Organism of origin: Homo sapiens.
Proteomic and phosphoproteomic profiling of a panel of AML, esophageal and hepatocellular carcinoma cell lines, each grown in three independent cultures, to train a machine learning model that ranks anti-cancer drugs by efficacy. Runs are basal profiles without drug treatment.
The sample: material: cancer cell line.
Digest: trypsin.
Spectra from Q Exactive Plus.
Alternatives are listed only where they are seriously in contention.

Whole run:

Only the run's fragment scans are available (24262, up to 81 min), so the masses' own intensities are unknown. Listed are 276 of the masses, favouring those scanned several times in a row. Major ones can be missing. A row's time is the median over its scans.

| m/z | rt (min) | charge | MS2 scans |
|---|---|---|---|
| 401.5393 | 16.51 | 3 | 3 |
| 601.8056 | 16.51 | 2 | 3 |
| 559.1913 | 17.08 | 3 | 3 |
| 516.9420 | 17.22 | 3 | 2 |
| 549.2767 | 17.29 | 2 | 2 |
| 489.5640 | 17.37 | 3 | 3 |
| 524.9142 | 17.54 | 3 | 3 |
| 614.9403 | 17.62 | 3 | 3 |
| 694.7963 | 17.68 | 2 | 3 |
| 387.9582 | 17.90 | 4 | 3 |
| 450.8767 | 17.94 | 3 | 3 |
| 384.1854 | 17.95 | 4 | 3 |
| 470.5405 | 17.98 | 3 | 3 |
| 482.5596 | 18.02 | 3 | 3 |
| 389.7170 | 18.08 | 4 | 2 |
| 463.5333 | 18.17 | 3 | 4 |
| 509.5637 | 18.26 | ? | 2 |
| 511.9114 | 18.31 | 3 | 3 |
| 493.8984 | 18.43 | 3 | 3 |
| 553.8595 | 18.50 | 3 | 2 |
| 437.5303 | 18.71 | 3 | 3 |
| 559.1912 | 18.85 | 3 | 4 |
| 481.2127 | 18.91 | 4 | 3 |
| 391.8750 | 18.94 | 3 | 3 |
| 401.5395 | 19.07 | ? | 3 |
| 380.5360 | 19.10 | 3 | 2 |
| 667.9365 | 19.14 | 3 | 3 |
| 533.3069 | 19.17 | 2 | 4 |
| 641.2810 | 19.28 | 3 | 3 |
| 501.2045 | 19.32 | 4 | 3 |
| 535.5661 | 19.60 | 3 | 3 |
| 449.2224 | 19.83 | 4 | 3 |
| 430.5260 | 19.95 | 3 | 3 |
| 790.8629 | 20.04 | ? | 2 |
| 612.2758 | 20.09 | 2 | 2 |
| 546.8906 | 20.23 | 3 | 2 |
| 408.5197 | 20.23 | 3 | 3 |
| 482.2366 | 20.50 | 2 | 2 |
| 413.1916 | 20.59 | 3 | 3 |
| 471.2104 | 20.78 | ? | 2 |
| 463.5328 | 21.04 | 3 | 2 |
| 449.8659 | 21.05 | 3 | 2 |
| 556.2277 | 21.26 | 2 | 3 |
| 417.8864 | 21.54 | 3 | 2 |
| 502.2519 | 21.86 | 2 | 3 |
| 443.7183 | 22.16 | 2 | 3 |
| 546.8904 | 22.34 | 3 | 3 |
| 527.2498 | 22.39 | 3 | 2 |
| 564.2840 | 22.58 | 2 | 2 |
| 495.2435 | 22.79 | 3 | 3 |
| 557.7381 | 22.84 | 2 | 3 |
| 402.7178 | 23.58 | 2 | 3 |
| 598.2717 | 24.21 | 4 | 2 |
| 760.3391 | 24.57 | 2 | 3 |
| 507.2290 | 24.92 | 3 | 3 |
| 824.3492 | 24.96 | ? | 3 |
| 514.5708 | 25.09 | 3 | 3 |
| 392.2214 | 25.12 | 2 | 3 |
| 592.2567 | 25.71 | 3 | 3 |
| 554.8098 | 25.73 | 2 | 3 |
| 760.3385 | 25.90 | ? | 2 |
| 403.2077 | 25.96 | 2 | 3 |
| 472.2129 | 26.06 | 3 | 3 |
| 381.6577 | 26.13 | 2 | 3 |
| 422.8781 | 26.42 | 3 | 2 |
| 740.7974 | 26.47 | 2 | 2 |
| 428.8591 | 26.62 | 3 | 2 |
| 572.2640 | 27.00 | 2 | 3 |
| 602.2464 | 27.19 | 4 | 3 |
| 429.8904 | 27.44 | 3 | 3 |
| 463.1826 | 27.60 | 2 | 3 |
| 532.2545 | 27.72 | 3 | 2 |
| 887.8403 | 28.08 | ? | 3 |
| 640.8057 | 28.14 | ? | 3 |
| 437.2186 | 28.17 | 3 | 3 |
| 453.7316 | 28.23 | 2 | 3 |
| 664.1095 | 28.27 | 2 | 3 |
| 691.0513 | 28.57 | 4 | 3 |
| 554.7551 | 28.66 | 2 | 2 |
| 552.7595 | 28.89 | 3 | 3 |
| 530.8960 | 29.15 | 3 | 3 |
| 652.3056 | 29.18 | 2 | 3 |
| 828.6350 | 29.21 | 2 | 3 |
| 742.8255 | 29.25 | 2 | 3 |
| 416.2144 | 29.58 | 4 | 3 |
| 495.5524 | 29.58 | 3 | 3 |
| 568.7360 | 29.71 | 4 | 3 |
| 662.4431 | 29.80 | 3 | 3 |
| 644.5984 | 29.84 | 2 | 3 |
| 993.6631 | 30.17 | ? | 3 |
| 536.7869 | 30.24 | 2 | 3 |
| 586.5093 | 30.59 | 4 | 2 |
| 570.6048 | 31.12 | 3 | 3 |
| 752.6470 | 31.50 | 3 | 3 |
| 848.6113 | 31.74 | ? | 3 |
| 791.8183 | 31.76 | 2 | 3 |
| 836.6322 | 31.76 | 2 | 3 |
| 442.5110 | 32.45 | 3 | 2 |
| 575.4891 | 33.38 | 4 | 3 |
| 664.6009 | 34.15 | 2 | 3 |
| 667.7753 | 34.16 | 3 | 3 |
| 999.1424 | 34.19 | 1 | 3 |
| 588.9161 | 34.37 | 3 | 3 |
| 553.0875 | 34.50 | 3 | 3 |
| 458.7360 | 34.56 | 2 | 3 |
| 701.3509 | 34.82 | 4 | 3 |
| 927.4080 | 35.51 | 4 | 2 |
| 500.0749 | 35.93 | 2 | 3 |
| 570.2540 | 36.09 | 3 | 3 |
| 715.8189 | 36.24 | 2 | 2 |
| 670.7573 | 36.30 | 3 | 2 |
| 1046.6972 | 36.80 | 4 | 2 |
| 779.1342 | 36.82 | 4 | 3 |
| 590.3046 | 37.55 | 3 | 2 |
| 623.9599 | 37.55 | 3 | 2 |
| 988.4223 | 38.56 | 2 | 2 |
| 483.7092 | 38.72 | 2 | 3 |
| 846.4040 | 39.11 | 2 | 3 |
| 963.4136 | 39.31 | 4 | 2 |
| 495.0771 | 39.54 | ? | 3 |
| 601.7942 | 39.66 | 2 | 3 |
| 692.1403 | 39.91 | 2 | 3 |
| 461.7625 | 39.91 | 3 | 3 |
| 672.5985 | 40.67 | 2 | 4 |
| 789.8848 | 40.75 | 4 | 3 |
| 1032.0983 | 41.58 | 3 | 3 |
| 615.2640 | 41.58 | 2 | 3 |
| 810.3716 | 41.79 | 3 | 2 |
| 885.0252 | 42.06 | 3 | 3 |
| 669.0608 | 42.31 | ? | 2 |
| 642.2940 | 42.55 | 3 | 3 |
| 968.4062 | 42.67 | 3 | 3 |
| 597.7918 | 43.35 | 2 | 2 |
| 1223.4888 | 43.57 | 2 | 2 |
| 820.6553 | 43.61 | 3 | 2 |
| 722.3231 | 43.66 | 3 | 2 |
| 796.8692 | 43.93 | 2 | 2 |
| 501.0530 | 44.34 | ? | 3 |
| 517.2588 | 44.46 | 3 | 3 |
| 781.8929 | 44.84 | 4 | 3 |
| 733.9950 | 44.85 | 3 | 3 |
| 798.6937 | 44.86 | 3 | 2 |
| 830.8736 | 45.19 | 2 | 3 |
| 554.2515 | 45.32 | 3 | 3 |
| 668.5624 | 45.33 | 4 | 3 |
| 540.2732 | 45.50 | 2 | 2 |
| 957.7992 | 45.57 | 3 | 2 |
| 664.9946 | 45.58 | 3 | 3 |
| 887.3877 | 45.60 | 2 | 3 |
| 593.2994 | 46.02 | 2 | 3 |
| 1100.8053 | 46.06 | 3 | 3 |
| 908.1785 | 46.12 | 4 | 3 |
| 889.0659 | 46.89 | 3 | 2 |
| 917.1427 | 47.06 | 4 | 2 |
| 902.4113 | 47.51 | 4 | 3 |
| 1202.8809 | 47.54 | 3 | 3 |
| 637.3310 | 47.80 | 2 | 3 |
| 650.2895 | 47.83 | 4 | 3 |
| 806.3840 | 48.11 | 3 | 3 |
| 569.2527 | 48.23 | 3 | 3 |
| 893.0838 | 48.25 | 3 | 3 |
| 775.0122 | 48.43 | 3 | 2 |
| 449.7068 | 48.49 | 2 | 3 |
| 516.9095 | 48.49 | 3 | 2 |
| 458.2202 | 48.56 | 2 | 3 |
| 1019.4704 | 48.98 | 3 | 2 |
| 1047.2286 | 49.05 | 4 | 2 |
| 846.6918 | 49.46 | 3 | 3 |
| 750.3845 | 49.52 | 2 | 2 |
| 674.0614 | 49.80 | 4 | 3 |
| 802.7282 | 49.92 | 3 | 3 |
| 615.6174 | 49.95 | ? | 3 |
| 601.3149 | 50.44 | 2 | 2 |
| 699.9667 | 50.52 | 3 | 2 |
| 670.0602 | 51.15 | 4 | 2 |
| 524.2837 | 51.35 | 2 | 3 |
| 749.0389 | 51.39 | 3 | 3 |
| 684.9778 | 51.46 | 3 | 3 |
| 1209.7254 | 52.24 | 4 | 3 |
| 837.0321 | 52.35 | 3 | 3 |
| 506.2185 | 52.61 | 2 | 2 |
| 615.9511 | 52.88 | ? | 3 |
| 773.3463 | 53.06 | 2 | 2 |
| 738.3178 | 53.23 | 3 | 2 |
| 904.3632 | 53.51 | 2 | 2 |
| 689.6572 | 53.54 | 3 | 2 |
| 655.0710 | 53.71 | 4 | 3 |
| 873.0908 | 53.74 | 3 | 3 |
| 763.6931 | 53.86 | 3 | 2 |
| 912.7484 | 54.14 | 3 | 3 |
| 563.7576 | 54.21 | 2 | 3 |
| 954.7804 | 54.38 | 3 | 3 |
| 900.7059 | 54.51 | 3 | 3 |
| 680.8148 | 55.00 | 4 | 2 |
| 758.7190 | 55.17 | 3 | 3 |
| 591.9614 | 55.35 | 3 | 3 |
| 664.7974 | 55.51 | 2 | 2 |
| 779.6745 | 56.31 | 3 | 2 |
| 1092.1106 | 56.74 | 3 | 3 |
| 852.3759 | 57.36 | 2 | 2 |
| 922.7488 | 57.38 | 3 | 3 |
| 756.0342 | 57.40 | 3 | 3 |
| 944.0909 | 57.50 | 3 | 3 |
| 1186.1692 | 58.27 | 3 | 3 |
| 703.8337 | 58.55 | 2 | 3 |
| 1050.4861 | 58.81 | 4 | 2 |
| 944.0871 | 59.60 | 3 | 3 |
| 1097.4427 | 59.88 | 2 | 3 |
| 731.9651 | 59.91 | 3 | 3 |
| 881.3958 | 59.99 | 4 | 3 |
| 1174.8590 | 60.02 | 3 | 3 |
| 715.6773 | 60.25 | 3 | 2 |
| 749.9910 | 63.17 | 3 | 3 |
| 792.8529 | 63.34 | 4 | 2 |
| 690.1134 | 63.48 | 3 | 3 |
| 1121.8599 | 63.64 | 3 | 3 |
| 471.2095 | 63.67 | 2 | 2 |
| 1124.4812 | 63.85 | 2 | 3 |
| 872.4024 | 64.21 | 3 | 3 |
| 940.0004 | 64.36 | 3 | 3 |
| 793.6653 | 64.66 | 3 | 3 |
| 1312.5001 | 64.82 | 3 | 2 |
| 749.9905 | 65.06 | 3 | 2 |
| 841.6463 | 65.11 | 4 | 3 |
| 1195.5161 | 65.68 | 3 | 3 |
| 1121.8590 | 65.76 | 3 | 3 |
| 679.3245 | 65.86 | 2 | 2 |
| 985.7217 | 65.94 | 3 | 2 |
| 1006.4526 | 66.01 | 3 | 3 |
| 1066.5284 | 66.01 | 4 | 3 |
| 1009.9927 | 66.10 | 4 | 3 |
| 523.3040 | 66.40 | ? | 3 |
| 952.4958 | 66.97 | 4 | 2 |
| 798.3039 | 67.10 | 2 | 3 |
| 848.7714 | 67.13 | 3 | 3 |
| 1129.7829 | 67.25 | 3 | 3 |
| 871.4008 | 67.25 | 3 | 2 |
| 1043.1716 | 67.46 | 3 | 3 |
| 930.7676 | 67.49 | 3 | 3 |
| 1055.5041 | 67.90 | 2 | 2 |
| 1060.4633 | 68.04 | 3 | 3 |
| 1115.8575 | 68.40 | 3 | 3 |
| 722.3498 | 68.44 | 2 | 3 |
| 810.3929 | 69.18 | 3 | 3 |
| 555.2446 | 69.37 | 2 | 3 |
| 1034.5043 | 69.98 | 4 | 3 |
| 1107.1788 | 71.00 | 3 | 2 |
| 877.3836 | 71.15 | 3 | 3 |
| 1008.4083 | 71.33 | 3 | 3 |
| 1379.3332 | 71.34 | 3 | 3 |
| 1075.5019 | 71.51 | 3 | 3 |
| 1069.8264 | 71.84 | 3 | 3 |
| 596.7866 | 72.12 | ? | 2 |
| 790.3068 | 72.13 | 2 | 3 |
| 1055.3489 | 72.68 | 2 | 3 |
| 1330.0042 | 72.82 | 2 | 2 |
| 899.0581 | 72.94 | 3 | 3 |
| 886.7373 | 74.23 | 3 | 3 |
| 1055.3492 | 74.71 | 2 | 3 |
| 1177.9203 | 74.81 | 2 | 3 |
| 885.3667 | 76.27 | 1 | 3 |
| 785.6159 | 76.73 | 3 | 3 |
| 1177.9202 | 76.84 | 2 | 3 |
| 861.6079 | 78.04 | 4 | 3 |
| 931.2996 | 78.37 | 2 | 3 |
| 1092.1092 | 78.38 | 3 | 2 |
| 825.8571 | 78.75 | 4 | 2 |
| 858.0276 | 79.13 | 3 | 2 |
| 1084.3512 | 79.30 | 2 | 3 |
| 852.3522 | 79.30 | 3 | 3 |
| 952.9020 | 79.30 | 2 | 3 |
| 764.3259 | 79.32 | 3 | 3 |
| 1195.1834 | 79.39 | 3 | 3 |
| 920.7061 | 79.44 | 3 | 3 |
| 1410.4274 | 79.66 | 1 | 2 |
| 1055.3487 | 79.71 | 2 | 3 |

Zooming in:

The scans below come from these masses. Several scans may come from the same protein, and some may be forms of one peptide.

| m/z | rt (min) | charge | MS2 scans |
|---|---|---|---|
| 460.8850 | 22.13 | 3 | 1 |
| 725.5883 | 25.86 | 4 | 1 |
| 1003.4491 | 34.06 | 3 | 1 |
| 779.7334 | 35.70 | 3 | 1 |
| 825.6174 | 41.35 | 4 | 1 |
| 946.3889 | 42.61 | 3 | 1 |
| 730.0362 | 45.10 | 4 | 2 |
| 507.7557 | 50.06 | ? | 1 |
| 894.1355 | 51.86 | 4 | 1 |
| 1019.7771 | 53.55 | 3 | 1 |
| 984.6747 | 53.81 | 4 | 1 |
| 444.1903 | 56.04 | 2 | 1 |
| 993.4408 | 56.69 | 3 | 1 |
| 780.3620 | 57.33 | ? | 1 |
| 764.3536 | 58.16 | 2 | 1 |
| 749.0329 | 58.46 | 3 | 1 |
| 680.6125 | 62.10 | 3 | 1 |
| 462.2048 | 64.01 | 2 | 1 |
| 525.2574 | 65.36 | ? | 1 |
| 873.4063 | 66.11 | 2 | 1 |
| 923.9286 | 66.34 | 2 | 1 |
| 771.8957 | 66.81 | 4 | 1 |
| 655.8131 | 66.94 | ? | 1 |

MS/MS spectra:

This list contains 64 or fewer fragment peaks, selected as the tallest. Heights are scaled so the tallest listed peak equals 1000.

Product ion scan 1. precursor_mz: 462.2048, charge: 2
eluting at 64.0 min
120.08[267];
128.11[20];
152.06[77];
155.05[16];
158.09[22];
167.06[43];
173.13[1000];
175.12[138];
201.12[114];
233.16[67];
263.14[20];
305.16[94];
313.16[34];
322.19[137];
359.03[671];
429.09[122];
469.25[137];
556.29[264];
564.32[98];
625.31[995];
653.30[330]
Marked peaks:
m/z 175.12: y1
m/z 322.19: y2
m/z 469.25: y3
m/z 556.29: y4
m/z 201.12: b2
m/z 158.09: y1-NH3
m/z 305.16: y2-NH3
m/z 625.31: y5-H3PO4
m/z 313.16: y5-H3PO4^2
m/z 173.13: a2
m/z 120.08: immonium F
Ranked matches: {"SLS(+79.97)SFFR": "confident"}
Source protein: Spermatogenesis-defective protein 39 homolog (VIPAS39, Q9H9C1)

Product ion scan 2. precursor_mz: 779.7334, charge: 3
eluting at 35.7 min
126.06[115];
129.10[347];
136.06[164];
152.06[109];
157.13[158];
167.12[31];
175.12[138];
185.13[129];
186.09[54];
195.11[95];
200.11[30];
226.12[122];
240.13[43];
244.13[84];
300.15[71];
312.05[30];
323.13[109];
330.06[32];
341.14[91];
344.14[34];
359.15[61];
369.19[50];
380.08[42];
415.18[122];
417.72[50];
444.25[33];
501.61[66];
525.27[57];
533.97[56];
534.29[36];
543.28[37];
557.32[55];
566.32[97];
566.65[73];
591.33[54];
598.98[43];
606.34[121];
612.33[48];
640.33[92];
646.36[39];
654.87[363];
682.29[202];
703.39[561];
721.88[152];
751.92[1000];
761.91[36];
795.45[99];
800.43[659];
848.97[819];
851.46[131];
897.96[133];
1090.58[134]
Marked peaks:
m/z 175.12: y1
m/z 897.96: y16^2
m/z 185.13: b2
m/z 300.15: b3
m/z 415.18: b4
m/z 543.28: b5
m/z 640.33: b6
m/z 369.19: b7^2
m/z 417.72: b8^2
m/z 591.33: y5-H3PO4
m/z 606.34: y11-H3PO4^2
m/z 654.87: y12-H3PO4^2
m/z 703.39: y13-H3PO4^2
m/z 751.92: y14-H3PO4^2
m/z 848.97: y16-H3PO4^2
m/z 167.12: b2-H2O
m/z 525.27: b5-H2O
m/z 157.13: a2
m/z 612.33: a6
m/z 195.11: int. PP
m/z 244.13: int. DK
m/z 344.14: int. LDD
m/z 359.15: int. DDK
Ranked matches: {"ALDDKPPPPPPPVGNRPS(+79.97)IHR": "confident"}
Source protein: WAS/WASL-interacting protein family member 1 (WIPF1, O43516)

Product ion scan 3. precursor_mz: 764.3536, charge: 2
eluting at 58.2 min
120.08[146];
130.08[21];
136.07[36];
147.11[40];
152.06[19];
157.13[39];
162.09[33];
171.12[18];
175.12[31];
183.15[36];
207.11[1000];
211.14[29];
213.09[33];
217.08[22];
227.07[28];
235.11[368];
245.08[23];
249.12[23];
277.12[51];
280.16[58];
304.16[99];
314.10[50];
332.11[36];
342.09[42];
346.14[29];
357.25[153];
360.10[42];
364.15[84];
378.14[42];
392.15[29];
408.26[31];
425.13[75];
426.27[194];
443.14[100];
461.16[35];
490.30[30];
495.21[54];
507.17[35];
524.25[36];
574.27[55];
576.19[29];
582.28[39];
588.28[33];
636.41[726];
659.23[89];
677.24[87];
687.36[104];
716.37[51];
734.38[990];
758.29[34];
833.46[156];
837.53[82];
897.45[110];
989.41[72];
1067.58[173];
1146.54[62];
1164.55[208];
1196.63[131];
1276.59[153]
Marked peaks:
m/z 147.11: y1
m/z 357.25: y3
m/z 524.25: y4
m/z 734.38: y6
m/z 833.46: y7
m/z 1164.55: y10
m/z 235.11: b2
m/z 364.15: b3
m/z 130.08: y1-NH3
m/z 426.27: y4-H3PO4
m/z 636.41: y6-H3PO4
m/z 716.37: y6-H2O
m/z 1146.54: y10-H2O
m/z 574.27: y10-NH3^2
m/z 346.14: b3-H2O
m/z 576.19: b5-H2O
m/z 677.24: b6-H2O
m/z 207.11: a2
m/z 183.15: int. PL-CO
m/z 211.14: int. PL
m/z 217.08: int. DT
m/z 227.07: int. ED-H2O
m/z 245.08: int. ED
m/z 249.12: int. FE-CO
m/z 277.12: int. FE
m/z 314.10: int. DDT-H2O
m/z 332.11: int. DDT
m/z 342.09: int. EDD-H2O
m/z 360.10: int. EDD
m/z 378.14: int. PLS(+79.97)
m/z 392.15: int. FED
m/z 507.17: int. FEDD
m/z 588.28: int. PLS(+79.97)PL
m/z 120.08: immonium F
Ranked matches: {"SFEDDTVPLS(+79.97)PLK": "confident"}
Source protein: Gamma-adducin (ADD3, Q9UEY8)

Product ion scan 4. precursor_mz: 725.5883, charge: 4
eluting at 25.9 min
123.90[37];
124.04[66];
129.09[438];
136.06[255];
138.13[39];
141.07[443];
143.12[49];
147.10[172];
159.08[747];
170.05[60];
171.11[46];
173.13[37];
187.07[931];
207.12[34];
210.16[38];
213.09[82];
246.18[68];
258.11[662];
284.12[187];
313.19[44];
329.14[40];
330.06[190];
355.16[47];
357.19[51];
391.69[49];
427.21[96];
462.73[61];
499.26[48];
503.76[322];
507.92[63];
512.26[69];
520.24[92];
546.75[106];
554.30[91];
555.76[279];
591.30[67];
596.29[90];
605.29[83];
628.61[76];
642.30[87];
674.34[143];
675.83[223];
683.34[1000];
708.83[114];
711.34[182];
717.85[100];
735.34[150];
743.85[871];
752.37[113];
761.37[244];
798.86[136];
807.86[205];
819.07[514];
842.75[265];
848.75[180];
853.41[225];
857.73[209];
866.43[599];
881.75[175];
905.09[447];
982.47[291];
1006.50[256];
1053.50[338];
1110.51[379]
Marked peaks:
m/z 246.18: y2
m/z 554.30: y5
m/z 683.34: y6
m/z 982.47: y9
m/z 1053.50: y10
m/z 591.30: y11^2
m/z 857.73: y25^3
m/z 905.09: y27^3
m/z 187.07: b2
m/z 258.11: b3
m/z 329.14: b4
m/z 391.69: b8^2
m/z 520.24: b11^2
m/z 1110.51: b12
m/z 555.76: b12^2
m/z 605.29: b13^2
m/z 674.34: y13-H3PO4^2
m/z 717.85: y14-H3PO4^2
m/z 761.37: y15-H3PO4^2
m/z 546.75: b12-H2O^2
m/z 596.29: b13-H2O^2
m/z 159.08: a2
m/z 143.12: int. AV-CO
m/z 171.11: int. AV
m/z 284.12: int. PGE
m/z 313.19: int. AAVA
m/z 355.16: int. PGEA
m/z 357.19: int. AER
Ranked matches: {"GEAAAERPGEAAVASSPS(+79.97)KANGQENGHVK": "leaning", "GEAAAERPGEAAVASS(+79.97)PSKANGQENGHVK": "doubtful"}
The peaks do not settle the modification site.
Source protein: Myristoylated alanine-rich C-kinase substrate (MARCKS, P29966)

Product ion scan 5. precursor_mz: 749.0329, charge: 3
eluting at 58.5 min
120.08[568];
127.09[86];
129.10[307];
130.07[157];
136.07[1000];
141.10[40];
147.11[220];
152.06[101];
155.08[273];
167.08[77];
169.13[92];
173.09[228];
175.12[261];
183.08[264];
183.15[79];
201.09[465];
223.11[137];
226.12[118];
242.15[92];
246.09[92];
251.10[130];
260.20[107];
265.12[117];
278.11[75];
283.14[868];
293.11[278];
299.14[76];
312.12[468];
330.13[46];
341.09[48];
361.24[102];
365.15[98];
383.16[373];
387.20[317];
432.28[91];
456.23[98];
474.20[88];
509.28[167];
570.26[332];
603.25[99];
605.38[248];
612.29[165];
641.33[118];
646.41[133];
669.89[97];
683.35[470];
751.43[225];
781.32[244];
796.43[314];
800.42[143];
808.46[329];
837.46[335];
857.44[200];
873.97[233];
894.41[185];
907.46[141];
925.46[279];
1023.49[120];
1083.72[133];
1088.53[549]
Marked peaks:
m/z 147.11: y1
m/z 260.20: y2
m/z 361.24: y3
m/z 432.28: y4
m/z 646.41: y6
m/z 1083.72: y10
m/z 800.42: y14^2
m/z 857.44: y15^2
m/z 201.09: b2
m/z 330.13: b3
m/z 129.10: y1-H2O
m/z 605.38: y12-H3PO4^2
m/z 669.89: y13-H3PO4^2
m/z 751.43: y14-H3PO4^2
m/z 808.46: y15-H3PO4^2
m/z 873.97: y16-H3PO4^2
m/z 183.08: b2-H2O
m/z 312.12: b3-H2O
m/z 383.16: b4-H2O
m/z 173.09: a2
m/z 136.07: immonium Y
Ranked matches: {"EAEAMNYEGS(+79.97)PIKVTLATLK": "confident"}
Source protein: Nucleophosmin (NPM1, P06748)

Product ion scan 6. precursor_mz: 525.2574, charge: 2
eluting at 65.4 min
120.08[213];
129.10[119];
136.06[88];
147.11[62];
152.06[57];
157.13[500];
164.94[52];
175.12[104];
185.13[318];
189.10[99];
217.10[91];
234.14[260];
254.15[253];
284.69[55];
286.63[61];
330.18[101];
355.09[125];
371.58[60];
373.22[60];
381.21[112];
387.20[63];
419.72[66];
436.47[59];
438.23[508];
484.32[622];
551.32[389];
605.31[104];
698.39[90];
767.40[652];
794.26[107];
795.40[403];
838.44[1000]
Marked peaks:
m/z 147.11: y1
m/z 234.14: y2
m/z 381.21: y3
m/z 438.23: y4
m/z 551.32: y5
m/z 698.39: y6
m/z 185.13: b2
m/z 129.10: y1-H2O
m/z 767.40: y7-H3PO4
m/z 838.44: y8-H3PO4
m/z 419.72: y8-H3PO4^2
m/z 254.15: b3-H3PO4
m/z 157.13: a2
m/z 120.08: immonium F
Ranked matches: {"LAS(+79.97)FLGFSK": "confident"}
Source protein: Protein mono-ADP-ribosyltransferase PARP14 (PARP14, Q460N5)

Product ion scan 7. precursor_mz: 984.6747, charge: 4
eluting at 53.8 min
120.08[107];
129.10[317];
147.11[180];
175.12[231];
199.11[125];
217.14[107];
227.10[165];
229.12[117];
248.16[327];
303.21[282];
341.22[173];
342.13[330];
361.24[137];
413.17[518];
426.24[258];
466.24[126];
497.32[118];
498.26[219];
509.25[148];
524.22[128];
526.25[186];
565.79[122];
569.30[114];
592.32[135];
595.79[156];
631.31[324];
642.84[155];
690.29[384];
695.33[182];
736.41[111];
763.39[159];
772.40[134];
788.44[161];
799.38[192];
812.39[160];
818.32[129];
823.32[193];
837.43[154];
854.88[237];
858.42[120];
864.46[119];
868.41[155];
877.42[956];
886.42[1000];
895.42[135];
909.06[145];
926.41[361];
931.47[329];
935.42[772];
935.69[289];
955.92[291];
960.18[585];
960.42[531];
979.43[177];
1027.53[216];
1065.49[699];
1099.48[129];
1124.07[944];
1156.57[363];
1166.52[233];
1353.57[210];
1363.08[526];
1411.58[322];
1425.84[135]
Marked peaks:
m/z 147.11: y1
m/z 248.16: y2
m/z 361.24: y3
m/z 736.41: y6
m/z 864.46: y7
m/z 1027.53: y8
m/z 1156.57: y9
m/z 642.84: y10^2
m/z 1065.49: y17^2
m/z 1166.52: y19^2
m/z 524.22: b4
m/z 129.10: y1-H2O
m/z 426.24: b4-H3PO4
m/z 690.29: b6-H3PO4
m/z 886.42: b8-H3PO4
m/z 854.88: b15-H3PO4^2
m/z 960.18: precursor-H3PO4^4
m/z 342.13: int. DPE
Ranked matches: {"VTRS(+79.97)PS(+79.97)PVPQEEHSDPEMTEEEKEYQMMLLTK": "leaning", "VT(+79.97)RSPS(+79.97)PVPQEEHSDPEMTEEEKEYQMMLLTK": "doubtful"}
The peaks do not settle the modification site.
Source protein: Arginine/serine-rich protein PNISR (PNISR, Q8TF01)

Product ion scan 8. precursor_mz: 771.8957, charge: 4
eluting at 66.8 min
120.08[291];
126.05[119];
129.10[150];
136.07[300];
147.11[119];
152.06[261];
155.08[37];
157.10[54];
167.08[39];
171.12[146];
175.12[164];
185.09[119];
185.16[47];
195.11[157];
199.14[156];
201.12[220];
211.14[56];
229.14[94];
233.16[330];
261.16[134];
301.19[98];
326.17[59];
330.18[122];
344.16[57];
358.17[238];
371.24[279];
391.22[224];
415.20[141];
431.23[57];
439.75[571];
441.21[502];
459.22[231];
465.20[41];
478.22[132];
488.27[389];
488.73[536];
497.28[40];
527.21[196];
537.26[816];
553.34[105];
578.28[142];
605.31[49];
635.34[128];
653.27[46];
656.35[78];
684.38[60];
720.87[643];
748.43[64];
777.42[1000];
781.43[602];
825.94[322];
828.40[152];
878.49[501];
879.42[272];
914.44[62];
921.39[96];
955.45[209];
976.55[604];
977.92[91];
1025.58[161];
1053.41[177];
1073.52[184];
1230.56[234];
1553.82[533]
Marked peaks:
m/z 175.12: y1
m/z 371.24: y3
m/z 879.42: y7
m/z 1073.52: y9
m/z 537.26: y9^2
m/z 635.34: b6
m/z 748.43: b7
m/z 976.55: b9
m/z 656.35: b12^2
m/z 720.87: b13^2
m/z 1553.82: b14
m/z 777.42: b14^2
m/z 825.94: b15^2
m/z 553.34: y5-H3PO4
m/z 684.38: y6-H3PO4
m/z 781.43: y7-H3PO4
m/z 391.22: y7-H3PO4^2
m/z 878.49: y8-H3PO4
m/z 439.75: y8-H3PO4^2
m/z 488.27: y9-H3PO4^2
m/z 185.16: a2
m/z 195.11: int. PP
m/z 211.14: int. LP
m/z 326.17: int. LDP
m/z 358.17: int. PPY
m/z 459.22: int. PPYT
m/z 465.20: int. PTHE
Ranked matches: {"VLGDHLLLDPTHELPPYTPPPMLS(+79.97)PVR": "confident"}
Source protein: Transcriptional-regulating factor 1 (TRERF1, Q96PN7)

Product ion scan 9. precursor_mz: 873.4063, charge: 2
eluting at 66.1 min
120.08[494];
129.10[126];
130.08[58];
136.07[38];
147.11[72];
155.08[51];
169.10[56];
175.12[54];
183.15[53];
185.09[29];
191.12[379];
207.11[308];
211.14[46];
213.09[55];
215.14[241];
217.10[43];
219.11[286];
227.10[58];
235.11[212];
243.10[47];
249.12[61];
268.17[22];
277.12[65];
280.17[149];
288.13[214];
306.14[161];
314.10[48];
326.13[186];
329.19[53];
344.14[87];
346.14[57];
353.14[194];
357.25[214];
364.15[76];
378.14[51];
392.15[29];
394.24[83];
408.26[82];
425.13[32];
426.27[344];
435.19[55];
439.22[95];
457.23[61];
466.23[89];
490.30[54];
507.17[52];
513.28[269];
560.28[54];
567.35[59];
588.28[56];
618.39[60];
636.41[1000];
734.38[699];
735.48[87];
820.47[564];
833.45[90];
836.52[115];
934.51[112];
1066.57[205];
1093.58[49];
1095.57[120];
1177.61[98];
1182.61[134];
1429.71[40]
Compared with scan 3, this peptide measures about 218.11 Da heavier. Recurring here: that scan's y1, y3, y6 and y7.
Marked peaks:
m/z 147.11: y1
m/z 357.25: y3
m/z 734.38: y6
m/z 833.45: y7
m/z 219.11: b2
m/z 306.14: b3
m/z 129.10: y1-H2O
m/z 426.27: y4-H3PO4
m/z 636.41: y6-H3PO4
m/z 735.48: y7-H3PO4
m/z 836.52: y8-H3PO4
m/z 1066.57: y10-H3PO4
m/z 1429.71: y13-H3PO4
m/z 288.13: b3-H2O
m/z 191.12: a2
m/z 183.15: int. PL-CO
m/z 207.11: int. FS-CO
m/z 211.14: int. PL
m/z 217.10: int. FS-H2O
m/z 235.11: int. FS
m/z 249.12: int. FE-CO
m/z 277.12: int. FE
m/z 378.14: int. PLS(+79.97)
m/z 392.15: int. FED
m/z 507.17: int. FEDD
m/z 588.28: int. PLS(+79.97)PL
m/z 120.08: immonium F
Ranked matches: {"AFSFEDDTVPLS(+79.97)PLK": "confident"}
Source protein: Gamma-adducin (ADD3, Q9UEY8)

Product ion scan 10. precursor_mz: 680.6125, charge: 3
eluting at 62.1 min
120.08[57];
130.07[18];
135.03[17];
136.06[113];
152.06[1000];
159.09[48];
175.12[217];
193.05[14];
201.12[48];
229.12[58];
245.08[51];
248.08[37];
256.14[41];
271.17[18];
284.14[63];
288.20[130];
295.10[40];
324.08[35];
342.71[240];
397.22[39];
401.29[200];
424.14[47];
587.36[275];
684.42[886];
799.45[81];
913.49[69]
Marked peaks:
m/z 175.12: y1
m/z 288.20: y2
m/z 401.29: y3
m/z 587.36: y4
m/z 684.42: y5
m/z 342.71: y5^2
m/z 799.45: y6
m/z 913.49: y7
m/z 229.12: b2
m/z 271.17: y2-NH3
m/z 201.12: a2
m/z 245.08: int. DE
m/z 256.14: int. PW-CO
m/z 284.14: int. PW
m/z 397.22: int. PWL
m/z 159.09: immonium W
Ranked matches: {"LDES(+79.97)NEDDENDPWLIR": "confident"}
Source protein: Protein strawberry notch homolog 1 (SBNO1, A3KN83)

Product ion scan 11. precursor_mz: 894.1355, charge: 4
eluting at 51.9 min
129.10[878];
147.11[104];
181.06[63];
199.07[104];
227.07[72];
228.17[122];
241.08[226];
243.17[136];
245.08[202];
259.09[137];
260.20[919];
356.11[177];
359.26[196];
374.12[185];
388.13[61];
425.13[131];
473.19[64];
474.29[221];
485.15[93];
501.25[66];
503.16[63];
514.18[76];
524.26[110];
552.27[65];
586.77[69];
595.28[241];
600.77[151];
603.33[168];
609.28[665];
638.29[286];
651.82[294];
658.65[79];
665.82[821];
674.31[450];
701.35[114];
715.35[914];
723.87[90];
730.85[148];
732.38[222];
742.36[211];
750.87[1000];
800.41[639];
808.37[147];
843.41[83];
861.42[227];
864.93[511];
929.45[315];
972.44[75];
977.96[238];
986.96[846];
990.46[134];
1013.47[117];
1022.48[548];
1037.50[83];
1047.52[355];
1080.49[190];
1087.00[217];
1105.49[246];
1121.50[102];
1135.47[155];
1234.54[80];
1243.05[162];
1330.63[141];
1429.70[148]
Marked peaks:
m/z 260.20: y2
m/z 359.26: y3
m/z 474.29: y4
m/z 603.33: y5
m/z 732.38: y6
m/z 861.42: y7
m/z 990.46: y8
m/z 1105.49: y9
m/z 1234.54: y10
m/z 808.37: b8
m/z 1080.49: b11
m/z 609.28: b12^2
m/z 1330.63: b13
m/z 665.82: b13^2
m/z 1429.70: b14
m/z 715.35: b14^2
m/z 750.87: b15^2
m/z 800.41: b16^2
m/z 864.93: b17^2
m/z 929.45: b18^2
m/z 986.96: b19^2
m/z 1022.48: b20^2
m/z 1087.00: b21^2
m/z 243.17: y2-NH3
m/z 843.41: y7-H2O
m/z 972.44: y8-H2O
m/z 600.77: b12-NH3^2
m/z 742.36: b15-NH3^2
m/z 977.96: b19-H2O^2
m/z 1013.47: b20-H2O^2
m/z 1121.50: b22-H3PO4^2
m/z 227.07: int. ED-H2O
m/z 228.17: int. VK
m/z 241.08: int. EE-H2O
m/z 245.08: int. ED
m/z 259.09: int. EE
m/z 356.11: int. EED-H2O
m/z 374.12: int. EED
m/z 388.13: int. EEE
m/z 473.19: int. VEED
m/z 503.16: int. EDEE
Ranked matches: {"C(+57.02)GSGPVHISGQHLVAVEEDAES(+79.97)EDEEEEDVKL": "confident"}
Source protein: Nucleophosmin (NPM1, P06748)

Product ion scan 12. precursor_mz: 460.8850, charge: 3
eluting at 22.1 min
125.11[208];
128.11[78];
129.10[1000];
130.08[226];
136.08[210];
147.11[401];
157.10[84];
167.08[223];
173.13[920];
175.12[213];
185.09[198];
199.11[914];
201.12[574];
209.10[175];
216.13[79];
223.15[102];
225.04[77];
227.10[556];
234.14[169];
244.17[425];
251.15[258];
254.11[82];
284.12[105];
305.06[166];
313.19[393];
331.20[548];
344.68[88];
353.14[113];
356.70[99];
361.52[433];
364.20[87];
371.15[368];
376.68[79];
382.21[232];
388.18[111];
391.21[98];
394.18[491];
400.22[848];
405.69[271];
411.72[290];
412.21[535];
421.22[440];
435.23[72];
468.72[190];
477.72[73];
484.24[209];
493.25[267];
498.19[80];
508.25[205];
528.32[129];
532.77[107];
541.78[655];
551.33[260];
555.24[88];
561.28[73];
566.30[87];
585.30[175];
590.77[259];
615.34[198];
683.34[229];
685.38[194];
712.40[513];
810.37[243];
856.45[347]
Marked peaks:
m/z 147.11: y1
m/z 234.14: y2
m/z 331.20: y3
m/z 498.19: y4
m/z 810.37: y7
m/z 405.69: y7^2
m/z 477.72: y9^2
m/z 590.77: y11^2
m/z 394.18: y11^3
m/z 201.12: b2
m/z 484.24: b5
m/z 129.10: y1-H2O
m/z 130.08: y1-NH3
m/z 216.13: y2-H2O
m/z 313.19: y3-H2O
m/z 157.10: y3-H2O^2
m/z 400.22: y4-H3PO4
m/z 528.32: y5-H3PO4
m/z 615.34: y6-H3PO4
m/z 712.40: y7-H3PO4
m/z 356.70: y7-H3PO4^2
m/z 856.45: y9-H3PO4
m/z 493.25: y10-H3PO4^2
m/z 541.78: y11-H3PO4^2
m/z 585.30: y12-H3PO4^2
m/z 173.13: a2
m/z 167.08: int. SP-H2O
m/z 185.09: int. SP
m/z 199.11: int. PE-CO
m/z 227.10: int. PE
m/z 284.12: int. PEG
m/z 371.15: int. SPEG
m/z 555.24: int. PEGSPS
Ranked matches: {"LSPEGSPSKS(+79.97)PSK": "confident"}
Source protein: Gamma-adducin (ADD3, Q9UEY8)

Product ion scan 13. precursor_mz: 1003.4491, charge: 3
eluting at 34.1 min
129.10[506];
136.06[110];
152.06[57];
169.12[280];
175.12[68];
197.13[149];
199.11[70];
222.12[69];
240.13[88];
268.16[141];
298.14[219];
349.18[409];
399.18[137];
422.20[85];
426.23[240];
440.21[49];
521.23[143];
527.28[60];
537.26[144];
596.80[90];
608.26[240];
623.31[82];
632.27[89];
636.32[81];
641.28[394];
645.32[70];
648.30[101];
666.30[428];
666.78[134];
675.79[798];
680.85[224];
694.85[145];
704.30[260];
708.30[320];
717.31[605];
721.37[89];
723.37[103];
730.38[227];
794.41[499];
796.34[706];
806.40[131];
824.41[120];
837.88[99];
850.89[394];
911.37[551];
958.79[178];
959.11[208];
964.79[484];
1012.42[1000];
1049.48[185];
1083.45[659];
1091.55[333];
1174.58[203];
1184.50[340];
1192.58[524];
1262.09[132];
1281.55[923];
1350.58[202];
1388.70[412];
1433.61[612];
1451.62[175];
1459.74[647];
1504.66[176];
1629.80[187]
Marked peaks:
m/z 175.12: y1
m/z 349.18: y3
m/z 521.23: y5
m/z 608.26: y6
m/z 796.34: y8
m/z 911.37: y9
m/z 1012.42: y10
m/z 1083.45: y11
m/z 1184.50: y12
m/z 1281.55: y13
m/z 641.28: y13^2
m/z 537.26: b5
m/z 666.30: b6
m/z 794.41: b7
m/z 1091.55: b10
m/z 1192.58: b11
m/z 596.80: b11^2
m/z 645.32: b12^2
m/z 1388.70: b13
m/z 694.85: b13^2
m/z 1459.74: b14
m/z 730.38: b14^2
m/z 1049.48: b20^2
m/z 632.27: y13-H2O^2
m/z 1350.58: y14-H3PO4
m/z 675.79: y14-H3PO4^2
m/z 1451.62: y15-H3PO4
m/z 648.30: b6-H2O
m/z 1174.58: b11-H2O
m/z 636.32: b12-H2O^2
m/z 721.37: b14-H2O^2
m/z 1629.80: b16-H3PO4
m/z 197.13: int. PV
m/z 199.11: int. TP
m/z 298.14: int. PAE
m/z 399.18: int. PAET
m/z 426.23: int. EKPA
Ranked matches: {"(-17.03)-QEKPAEKPAETPVATS(+79.97)PTATDSTSGDSSR": "confident"}
Source protein: UV excision repair protein RAD23 homolog B (RAD23B, P54727)

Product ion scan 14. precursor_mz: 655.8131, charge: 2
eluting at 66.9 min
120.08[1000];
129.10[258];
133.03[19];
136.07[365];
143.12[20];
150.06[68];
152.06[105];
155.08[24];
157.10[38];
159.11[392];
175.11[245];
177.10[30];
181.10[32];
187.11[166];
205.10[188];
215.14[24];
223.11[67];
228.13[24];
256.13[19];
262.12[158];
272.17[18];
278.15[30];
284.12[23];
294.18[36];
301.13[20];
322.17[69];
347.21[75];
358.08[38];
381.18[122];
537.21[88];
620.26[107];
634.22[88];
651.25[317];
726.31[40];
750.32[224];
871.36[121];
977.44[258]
Marked peaks:
m/z 294.18: y2
m/z 537.21: y3
m/z 651.25: y4
m/z 750.32: y5
m/z 977.44: y8
m/z 187.11: b2
m/z 129.10: y1-H2O
m/z 634.22: y4-NH3
m/z 159.11: a2
m/z 177.10: int. FG-CO
m/z 205.10: int. FG
m/z 228.13: int. GGL
m/z 262.12: int. FGG
m/z 358.08: int. NY(+79.97)
m/z 120.08: immonium F
Ranked matches: {"SVFGGLVNY(+79.97)FK": "confident"}
Source protein: Synaptosomal-associated protein 29 (SNAP29, O95721)

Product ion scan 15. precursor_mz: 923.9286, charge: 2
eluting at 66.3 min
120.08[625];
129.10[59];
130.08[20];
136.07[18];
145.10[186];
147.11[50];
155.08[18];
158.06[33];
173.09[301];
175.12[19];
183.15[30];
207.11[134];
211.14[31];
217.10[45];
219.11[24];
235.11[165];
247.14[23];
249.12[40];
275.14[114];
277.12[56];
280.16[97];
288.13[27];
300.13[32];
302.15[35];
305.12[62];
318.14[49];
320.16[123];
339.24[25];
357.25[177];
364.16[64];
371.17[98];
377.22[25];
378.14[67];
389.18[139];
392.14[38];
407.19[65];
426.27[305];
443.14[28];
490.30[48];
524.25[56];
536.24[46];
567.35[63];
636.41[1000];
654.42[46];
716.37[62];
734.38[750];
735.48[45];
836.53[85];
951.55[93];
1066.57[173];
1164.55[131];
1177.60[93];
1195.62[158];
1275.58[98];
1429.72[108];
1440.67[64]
Against scan 9, the neutral mass is about 101.04 Da heavier. The peaks in common include that scan's y1, y3 and y6. Shifted by that mass: that scan's b2 to 320.16 (b3 here), b3 to 407.19 (b4 here).
Marked peaks:
m/z 147.11: y1
m/z 357.25: y3
m/z 524.25: y4
m/z 734.38: y6
m/z 1164.55: y10
m/z 1440.67: y12
m/z 173.09: b2
m/z 320.16: b3
m/z 407.19: b4
m/z 129.10: y1-H2O
m/z 130.08: y1-NH3
m/z 339.24: y3-H2O
m/z 426.27: y4-H3PO4
m/z 636.41: y6-H3PO4
m/z 716.37: y6-H2O
m/z 735.48: y7-H3PO4
m/z 836.53: y8-H3PO4
m/z 951.55: y9-H3PO4
m/z 1066.57: y10-H3PO4
m/z 1195.62: y11-H3PO4
m/z 1275.58: y11-H2O
m/z 1429.72: y13-H3PO4
m/z 155.08: b2-H2O
m/z 302.15: b3-H2O
m/z 389.18: b4-H2O
m/z 536.24: b5-H2O
m/z 145.10: a2
m/z 183.15: int. PL-CO
m/z 207.11: int. FS-CO
m/z 211.14: int. PL
m/z 219.11: int. AF
m/z 235.11: int. FS
m/z 249.12: int. FE-CO
m/z 277.12: int. FE
m/z 378.14: int. PLS(+79.97)
m/z 392.14: int. FED
m/z 120.08: immonium F
Ranked matches: {"TAFSFEDDTVPLS(+79.97)PLK": "confident"}
Source protein: Gamma-adducin (ADD3, Q9UEY8)

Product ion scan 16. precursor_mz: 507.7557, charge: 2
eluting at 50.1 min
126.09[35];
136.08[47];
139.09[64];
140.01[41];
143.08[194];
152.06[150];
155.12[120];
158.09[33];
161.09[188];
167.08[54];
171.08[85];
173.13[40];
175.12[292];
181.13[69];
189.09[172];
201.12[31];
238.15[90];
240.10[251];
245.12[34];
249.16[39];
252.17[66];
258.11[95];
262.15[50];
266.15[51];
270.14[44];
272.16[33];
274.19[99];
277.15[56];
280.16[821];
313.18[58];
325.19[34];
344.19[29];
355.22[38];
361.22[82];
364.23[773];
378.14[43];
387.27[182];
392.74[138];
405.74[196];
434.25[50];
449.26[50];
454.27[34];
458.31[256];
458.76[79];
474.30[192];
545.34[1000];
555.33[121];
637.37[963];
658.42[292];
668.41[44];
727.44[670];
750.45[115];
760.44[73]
Marked peaks:
m/z 175.12: y1
m/z 262.15: y2
m/z 361.22: y3
m/z 474.30: y4
m/z 637.37: y5
m/z 750.45: y6
m/z 378.14: b3
m/z 158.09: y1-NH3
m/z 245.12: y2-NH3
m/z 344.19: y3-NH3
m/z 167.08: b2-H3PO4
m/z 280.16: b3-H3PO4
m/z 140.01: a1
m/z 458.76: precursor-H3PO4^2
m/z 136.08: immonium Y
Ranked matches: {"S(+79.97)PLYLVSR": "confident"}
Source protein: Protein ELYS (AHCTF1, Q8WYP5)

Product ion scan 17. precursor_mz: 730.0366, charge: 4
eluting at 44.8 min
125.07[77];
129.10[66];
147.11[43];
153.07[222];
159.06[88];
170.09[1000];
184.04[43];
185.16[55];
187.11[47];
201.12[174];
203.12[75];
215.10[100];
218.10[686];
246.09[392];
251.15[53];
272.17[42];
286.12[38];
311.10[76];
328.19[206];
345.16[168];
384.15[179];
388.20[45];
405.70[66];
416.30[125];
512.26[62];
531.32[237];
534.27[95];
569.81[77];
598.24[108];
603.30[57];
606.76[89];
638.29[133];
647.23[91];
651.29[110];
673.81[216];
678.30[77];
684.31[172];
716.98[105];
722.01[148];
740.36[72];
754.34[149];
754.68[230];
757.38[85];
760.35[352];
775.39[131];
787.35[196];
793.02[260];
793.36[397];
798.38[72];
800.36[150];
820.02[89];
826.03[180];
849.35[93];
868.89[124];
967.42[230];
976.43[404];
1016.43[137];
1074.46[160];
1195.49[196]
Marked peaks:
m/z 147.11: y1
m/z 416.30: y3
m/z 531.32: y4
m/z 775.39: y6
m/z 388.20: y6^2
m/z 246.09: b2
m/z 345.16: b3
m/z 129.10: y1-H2O
m/z 757.38: y6-H2O
m/z 1074.46: y9-H3PO4
m/z 218.10: a2
m/z 328.19: int. VDL
Ranked matches: {"NMVDLVNTHHLHS(+79.97)S(+79.97)S(+79.97)DDEDDRLK": "tentative", "NMVDLVNT(+79.97)HHLHS(+79.97)SS(+79.97)DDEDDRLK": "doubtful", "NMVDLVNT(+79.97)HHLHSS(+79.97)S(+79.97)DDEDDRLK": "doubtful", "NMVDLVNT(+79.97)HHLHS(+79.97)S(+79.97)SDDEDDRLK": "doubtful"}
The peaks do not settle the modification site.
Source protein: Serine/threonine-protein phosphatase 6 regulatory subunit 1 (PPP6R1, Q9UPN7)

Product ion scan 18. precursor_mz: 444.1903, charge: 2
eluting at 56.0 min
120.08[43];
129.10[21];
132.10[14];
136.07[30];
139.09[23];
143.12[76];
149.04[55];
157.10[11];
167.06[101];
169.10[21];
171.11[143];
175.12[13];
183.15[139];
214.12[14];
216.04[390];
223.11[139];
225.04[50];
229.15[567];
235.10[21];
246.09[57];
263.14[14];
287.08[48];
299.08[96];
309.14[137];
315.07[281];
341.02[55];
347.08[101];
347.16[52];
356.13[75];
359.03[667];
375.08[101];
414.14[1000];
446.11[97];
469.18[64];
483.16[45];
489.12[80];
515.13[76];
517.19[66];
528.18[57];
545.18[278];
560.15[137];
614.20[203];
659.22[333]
Marked peaks:
m/z 132.10: y1
m/z 229.15: y2
m/z 171.11: b2
m/z 414.14: b3
m/z 545.18: b4
m/z 659.22: b5
m/z 143.12: a2
m/z 517.19: a4
m/z 246.09: int. MN
m/z 287.08: int. AY(+79.97)-CO
m/z 315.07: int. AY(+79.97)
m/z 347.08: int. Y(+79.97)M-CO
m/z 375.08: int. Y(+79.97)M
m/z 446.11: int. AY(+79.97)M
m/z 489.12: int. Y(+79.97)MN
m/z 560.15: int. AY(+79.97)MN
m/z 216.04: immonium Y(ph)
Ranked matches: {"VAY(+79.97)MNPI": "confident"}
Source protein: Protein FAM133B (FAM133B, Q5BKY9) (or a close relative)

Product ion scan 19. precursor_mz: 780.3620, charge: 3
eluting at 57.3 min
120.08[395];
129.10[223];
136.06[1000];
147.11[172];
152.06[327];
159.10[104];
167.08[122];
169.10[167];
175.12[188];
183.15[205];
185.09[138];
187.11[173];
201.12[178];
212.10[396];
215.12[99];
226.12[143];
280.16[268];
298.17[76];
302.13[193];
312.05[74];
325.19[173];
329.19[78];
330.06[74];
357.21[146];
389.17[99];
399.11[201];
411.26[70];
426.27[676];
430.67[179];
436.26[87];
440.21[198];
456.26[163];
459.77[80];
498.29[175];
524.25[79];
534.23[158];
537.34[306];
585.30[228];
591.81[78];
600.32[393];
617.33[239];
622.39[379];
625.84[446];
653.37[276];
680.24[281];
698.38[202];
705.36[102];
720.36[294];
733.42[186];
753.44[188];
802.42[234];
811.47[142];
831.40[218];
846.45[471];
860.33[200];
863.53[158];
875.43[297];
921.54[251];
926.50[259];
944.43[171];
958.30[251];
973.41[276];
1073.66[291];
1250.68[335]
Marked peaks:
m/z 147.11: y1
m/z 456.26: y4
m/z 585.30: y5
m/z 698.38: y6
m/z 811.47: y7
m/z 926.50: y8
m/z 1250.68: y11
m/z 625.84: y11^2
m/z 129.10: y1-H2O
m/z 617.33: y11-NH3^2
m/z 680.24: b6-H3PO4
m/z 958.30: b8-H2O
Ranked matches: {"S(+79.97)RESAS(+79.97)PTIPNLDLLEAHTK": "tentative", "SRES(+79.97)AS(+79.97)PTIPNLDLLEAHTK": "doubtful", "S(+79.97)RES(+79.97)ASPTIPNLDLLEAHTK": "doubtful"}
The peaks do not settle the modification site.
Source protein: Lysine-specific demethylase PHF2 (PHF2, O75151)

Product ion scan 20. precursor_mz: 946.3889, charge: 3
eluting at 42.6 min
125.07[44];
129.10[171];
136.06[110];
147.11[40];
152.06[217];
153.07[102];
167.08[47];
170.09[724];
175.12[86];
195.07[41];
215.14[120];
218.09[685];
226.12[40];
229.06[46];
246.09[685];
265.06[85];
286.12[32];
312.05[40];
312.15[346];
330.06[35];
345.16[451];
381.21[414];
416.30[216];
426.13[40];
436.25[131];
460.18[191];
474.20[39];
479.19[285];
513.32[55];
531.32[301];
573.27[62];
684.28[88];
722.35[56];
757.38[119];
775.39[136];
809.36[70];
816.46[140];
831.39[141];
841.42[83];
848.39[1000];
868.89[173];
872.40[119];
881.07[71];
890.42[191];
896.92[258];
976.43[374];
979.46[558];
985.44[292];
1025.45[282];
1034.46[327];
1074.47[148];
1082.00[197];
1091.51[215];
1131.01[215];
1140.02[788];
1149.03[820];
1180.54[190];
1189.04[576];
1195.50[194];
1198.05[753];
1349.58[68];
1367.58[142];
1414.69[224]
Marked peaks:
m/z 147.11: y1
m/z 416.30: y3
m/z 531.32: y4
m/z 775.39: y6
m/z 890.42: y7
m/z 246.09: b2
m/z 345.16: b3
m/z 460.18: b4
m/z 573.27: b5
m/z 129.10: y1-H2O
m/z 513.32: y4-H2O
m/z 757.38: y6-H2O
m/z 872.40: y7-H2O
m/z 1074.47: y9-H3PO4
m/z 229.06: b2-NH3
m/z 218.09: a2
Ranked matches: {"NMVDLVNTHHLHSS(+79.97)S(+79.97)DDEDDRLK": "doubtful", "NMVDLVNTHHLHS(+79.97)SS(+79.97)DDEDDRLK": "doubtful", "NMVDLVNT(+79.97)HHLHSSS(+79.97)DDEDDRLK": "doubtful", "NMVDLVNTHHLHS(+79.97)S(+79.97)SDDEDDRLK": "doubtful"}
The peaks do not settle the modification site.
Source protein: Serine/threonine-protein phosphatase 6 regulatory subunit 1 (PPP6R1, Q9UPN7), if the peptide is right

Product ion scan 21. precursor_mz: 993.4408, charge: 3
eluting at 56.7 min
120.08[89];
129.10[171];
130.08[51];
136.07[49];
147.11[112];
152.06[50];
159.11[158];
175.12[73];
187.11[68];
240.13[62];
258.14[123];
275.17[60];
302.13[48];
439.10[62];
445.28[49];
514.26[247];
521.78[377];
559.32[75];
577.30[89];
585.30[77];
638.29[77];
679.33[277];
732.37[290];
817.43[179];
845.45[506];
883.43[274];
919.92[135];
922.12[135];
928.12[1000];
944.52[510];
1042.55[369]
Marked peaks:
m/z 147.11: y1
m/z 275.17: y2
m/z 445.28: y4
m/z 559.32: y5
m/z 1042.55: y9
m/z 521.78: y9^2
m/z 679.33: y12^2
m/z 514.26: b4
m/z 585.30: b5
m/z 732.37: b6
m/z 845.45: b7
m/z 944.52: b8
m/z 129.10: y1-H2O
m/z 130.08: y1-NH3
m/z 258.14: y2-NH3
m/z 577.30: y10-H2O^2
m/z 120.08: immonium F
Ranked matches: {"RLEDAFIVIS(+79.97)DS(+79.97)DGEEPKEENGLQK": "fairly confident"}
Source protein: BRCA1-A complex subunit RAP80 (UIMC1, Q96RL1)

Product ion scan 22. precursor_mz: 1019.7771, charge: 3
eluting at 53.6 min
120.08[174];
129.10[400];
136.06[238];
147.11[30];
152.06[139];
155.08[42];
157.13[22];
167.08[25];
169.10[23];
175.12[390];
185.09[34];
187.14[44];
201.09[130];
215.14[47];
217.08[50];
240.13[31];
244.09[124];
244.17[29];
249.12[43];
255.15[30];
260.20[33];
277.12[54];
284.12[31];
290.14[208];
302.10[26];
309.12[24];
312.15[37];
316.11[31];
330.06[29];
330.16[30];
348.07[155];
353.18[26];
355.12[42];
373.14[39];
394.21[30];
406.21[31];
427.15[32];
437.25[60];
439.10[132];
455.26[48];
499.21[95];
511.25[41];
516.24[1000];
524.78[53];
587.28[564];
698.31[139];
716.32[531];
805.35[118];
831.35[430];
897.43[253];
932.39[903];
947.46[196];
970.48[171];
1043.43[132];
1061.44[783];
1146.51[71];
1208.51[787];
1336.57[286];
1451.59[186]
Marked peaks:
m/z 175.12: y1
m/z 290.14: y2
m/z 516.24: y4
m/z 587.28: y5
m/z 716.32: y6
m/z 831.35: y7
m/z 932.39: y8
m/z 1061.44: y9
m/z 1208.51: y10
m/z 1336.57: y12
m/z 1451.59: y13
m/z 499.21: y4-NH3
m/z 698.31: y6-H2O
m/z 1043.43: y9-H2O
m/z 455.26: b5-H3PO4
m/z 1146.51: b11-H2O
m/z 155.08: int. PG
m/z 169.10: int. AP
m/z 187.14: int. TL-CO
m/z 201.09: int. EA
m/z 215.14: int. TL
m/z 217.08: int. DT
m/z 244.09: int. QD
m/z 249.12: int. FE-CO
m/z 277.12: int. FE
m/z 302.10: int. EDG
m/z 312.15: int. DTL-H2O
m/z 330.16: int. DTL
m/z 373.14: int. AEDG
m/z 511.25: int. PGIQD
m/z 120.08: immonium F
Ranked matches: {"IKGSS(+79.97)PGIQDTLEAEDGAFETDEAPEDR": "leaning", "IKGS(+79.97)SPGIQDTLEAEDGAFETDEAPEDR": "doubtful"}
The peaks do not settle the modification site.
Source protein: WD repeat-containing protein 3 (WDR3, Q9UNX4)

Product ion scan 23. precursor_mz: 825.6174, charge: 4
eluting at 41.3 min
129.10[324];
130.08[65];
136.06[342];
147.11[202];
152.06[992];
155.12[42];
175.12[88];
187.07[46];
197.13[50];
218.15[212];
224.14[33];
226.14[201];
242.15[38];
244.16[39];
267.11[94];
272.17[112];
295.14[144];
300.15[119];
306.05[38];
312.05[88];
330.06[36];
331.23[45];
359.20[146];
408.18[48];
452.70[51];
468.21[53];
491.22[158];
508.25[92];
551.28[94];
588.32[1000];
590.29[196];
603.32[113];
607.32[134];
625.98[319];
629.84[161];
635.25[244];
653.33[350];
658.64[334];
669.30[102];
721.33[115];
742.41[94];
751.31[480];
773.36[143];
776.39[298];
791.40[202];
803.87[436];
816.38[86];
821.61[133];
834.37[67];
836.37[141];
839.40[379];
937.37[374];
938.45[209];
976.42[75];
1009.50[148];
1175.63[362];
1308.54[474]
Marked peaks:
m/z 147.11: y1
m/z 218.15: y2
m/z 331.23: y3
m/z 1175.63: y10
m/z 588.32: y10^2
m/z 791.40: y13^2
m/z 658.64: y16^3
m/z 242.15: b2
m/z 508.25: b4
m/z 607.32: b5
m/z 129.10: y1-H2O
m/z 130.08: y1-NH3
m/z 226.14: y4-NH3^2
m/z 629.84: y11-H3PO4^2
m/z 742.41: y13-H3PO4^2
m/z 938.45: y16-H3PO4^2
m/z 224.14: b2-H2O
m/z 491.22: b4-NH3
m/z 590.29: b5-NH3
m/z 721.33: b6-NH3
m/z 836.37: b7-NH3
m/z 1308.54: b12-H2O
m/z 267.11: int. EH
Ranked matches: {"QLEHVMDSAAEDPQS(+79.97)PKT(+79.97)PPHFQTHLAK": "tentative", "QLEHVMDS(+79.97)AAEDPQSPKT(+79.97)PPHFQTHLAK": "doubtful"}
The peaks do not settle the modification site.
Source protein: Kinesin-like protein KIF15 (KIF15, Q9NS87)

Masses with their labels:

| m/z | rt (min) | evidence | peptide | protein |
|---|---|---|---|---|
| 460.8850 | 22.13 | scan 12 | LSPEGSPSKS(+79.97)PSK | ADD3 |
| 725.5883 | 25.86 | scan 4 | GEAAAERPGEAAVASSPS(+79.97)KANGQENGHVK (site uncertain) | MARCKS |
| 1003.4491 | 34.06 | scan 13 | (-17.03)-QEKPAEKPAETPVATS(+79.97)PTATDSTSGDSSR | RAD23B |
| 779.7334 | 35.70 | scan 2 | ALDDKPPPPPPPVGNRPS(+79.97)IHR | WIPF1 |
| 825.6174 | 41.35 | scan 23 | QLEHVMDSAAEDPQS(+79.97)PKT(+79.97)PPHFQTHLAK (site uncertain) | KIF15 |
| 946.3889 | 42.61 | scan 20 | NMVDLVNTHHLHSS(+79.97)S(+79.97)DDEDDRLK (only a guess) | PPP6R1, if the peptide is right |
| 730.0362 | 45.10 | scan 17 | NMVDLVNTHHLHS(+79.97)S(+79.97)S(+79.97)DDEDDRLK (site uncertain) | PPP6R1 |
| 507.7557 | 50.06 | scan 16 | S(+79.97)PLYLVSR | AHCTF1 |
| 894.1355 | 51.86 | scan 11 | C(+57.02)GSGPVHISGQHLVAVEEDAES(+79.97)EDEEEEDVKL | NPM1 |
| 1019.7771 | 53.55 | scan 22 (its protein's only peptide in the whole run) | IKGSS(+79.97)PGIQDTLEAEDGAFETDEAPEDR (site uncertain) | WDR3 (rests on one peptide) |
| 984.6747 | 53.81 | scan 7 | VTRS(+79.97)PS(+79.97)PVPQEEHSDPEMTEEEKEYQMMLLTK (site uncertain) | PNISR |
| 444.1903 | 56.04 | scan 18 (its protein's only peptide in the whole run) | VAY(+79.97)MNPI | FAM133B (or a close relative) (rests on one peptide) |
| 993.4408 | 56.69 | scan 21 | RLEDAFIVIS(+79.97)DS(+79.97)DGEEPKEENGLQK | UIMC1 |
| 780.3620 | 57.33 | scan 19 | S(+79.97)RESAS(+79.97)PTIPNLDLLEAHTK (site uncertain) | PHF2 |
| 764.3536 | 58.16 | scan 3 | SFEDDTVPLS(+79.97)PLK | ADD3 |
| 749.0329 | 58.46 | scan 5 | EAEAMNYEGS(+79.97)PIKVTLATLK | NPM1 |
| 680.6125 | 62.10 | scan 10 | LDES(+79.97)NEDDENDPWLIR | SBNO1 |
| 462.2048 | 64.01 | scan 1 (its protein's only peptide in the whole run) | SLS(+79.97)SFFR | VIPAS39 (rests on one peptide) |
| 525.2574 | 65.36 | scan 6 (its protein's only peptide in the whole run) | LAS(+79.97)FLGFSK | PARP14 (rests on one peptide) |
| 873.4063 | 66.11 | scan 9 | AFSFEDDTVPLS(+79.97)PLK | ADD3 |
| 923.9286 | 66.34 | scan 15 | TAFSFEDDTVPLS(+79.97)PLK | ADD3 |
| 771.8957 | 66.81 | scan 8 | VLGDHLLLDPTHELPPYTPPPMLS(+79.97)PVR | TRERF1 |
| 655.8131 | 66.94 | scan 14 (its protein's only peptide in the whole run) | SVFGGLVNY(+79.97)FK | SNAP29 (rests on one peptide) |

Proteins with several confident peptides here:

- Scans 3, 9, 12 and 15: 4 peptides of Gamma-adducin (ADD3, Q9UEY8). These scans cover residues 411-426 and 672-684 of its 706 residues.
- Scans 5 and 11: 2 peptides of Nucleophosmin (NPM1, P06748). These scans cover residues 61-80 and 104-135 of its 294 residues.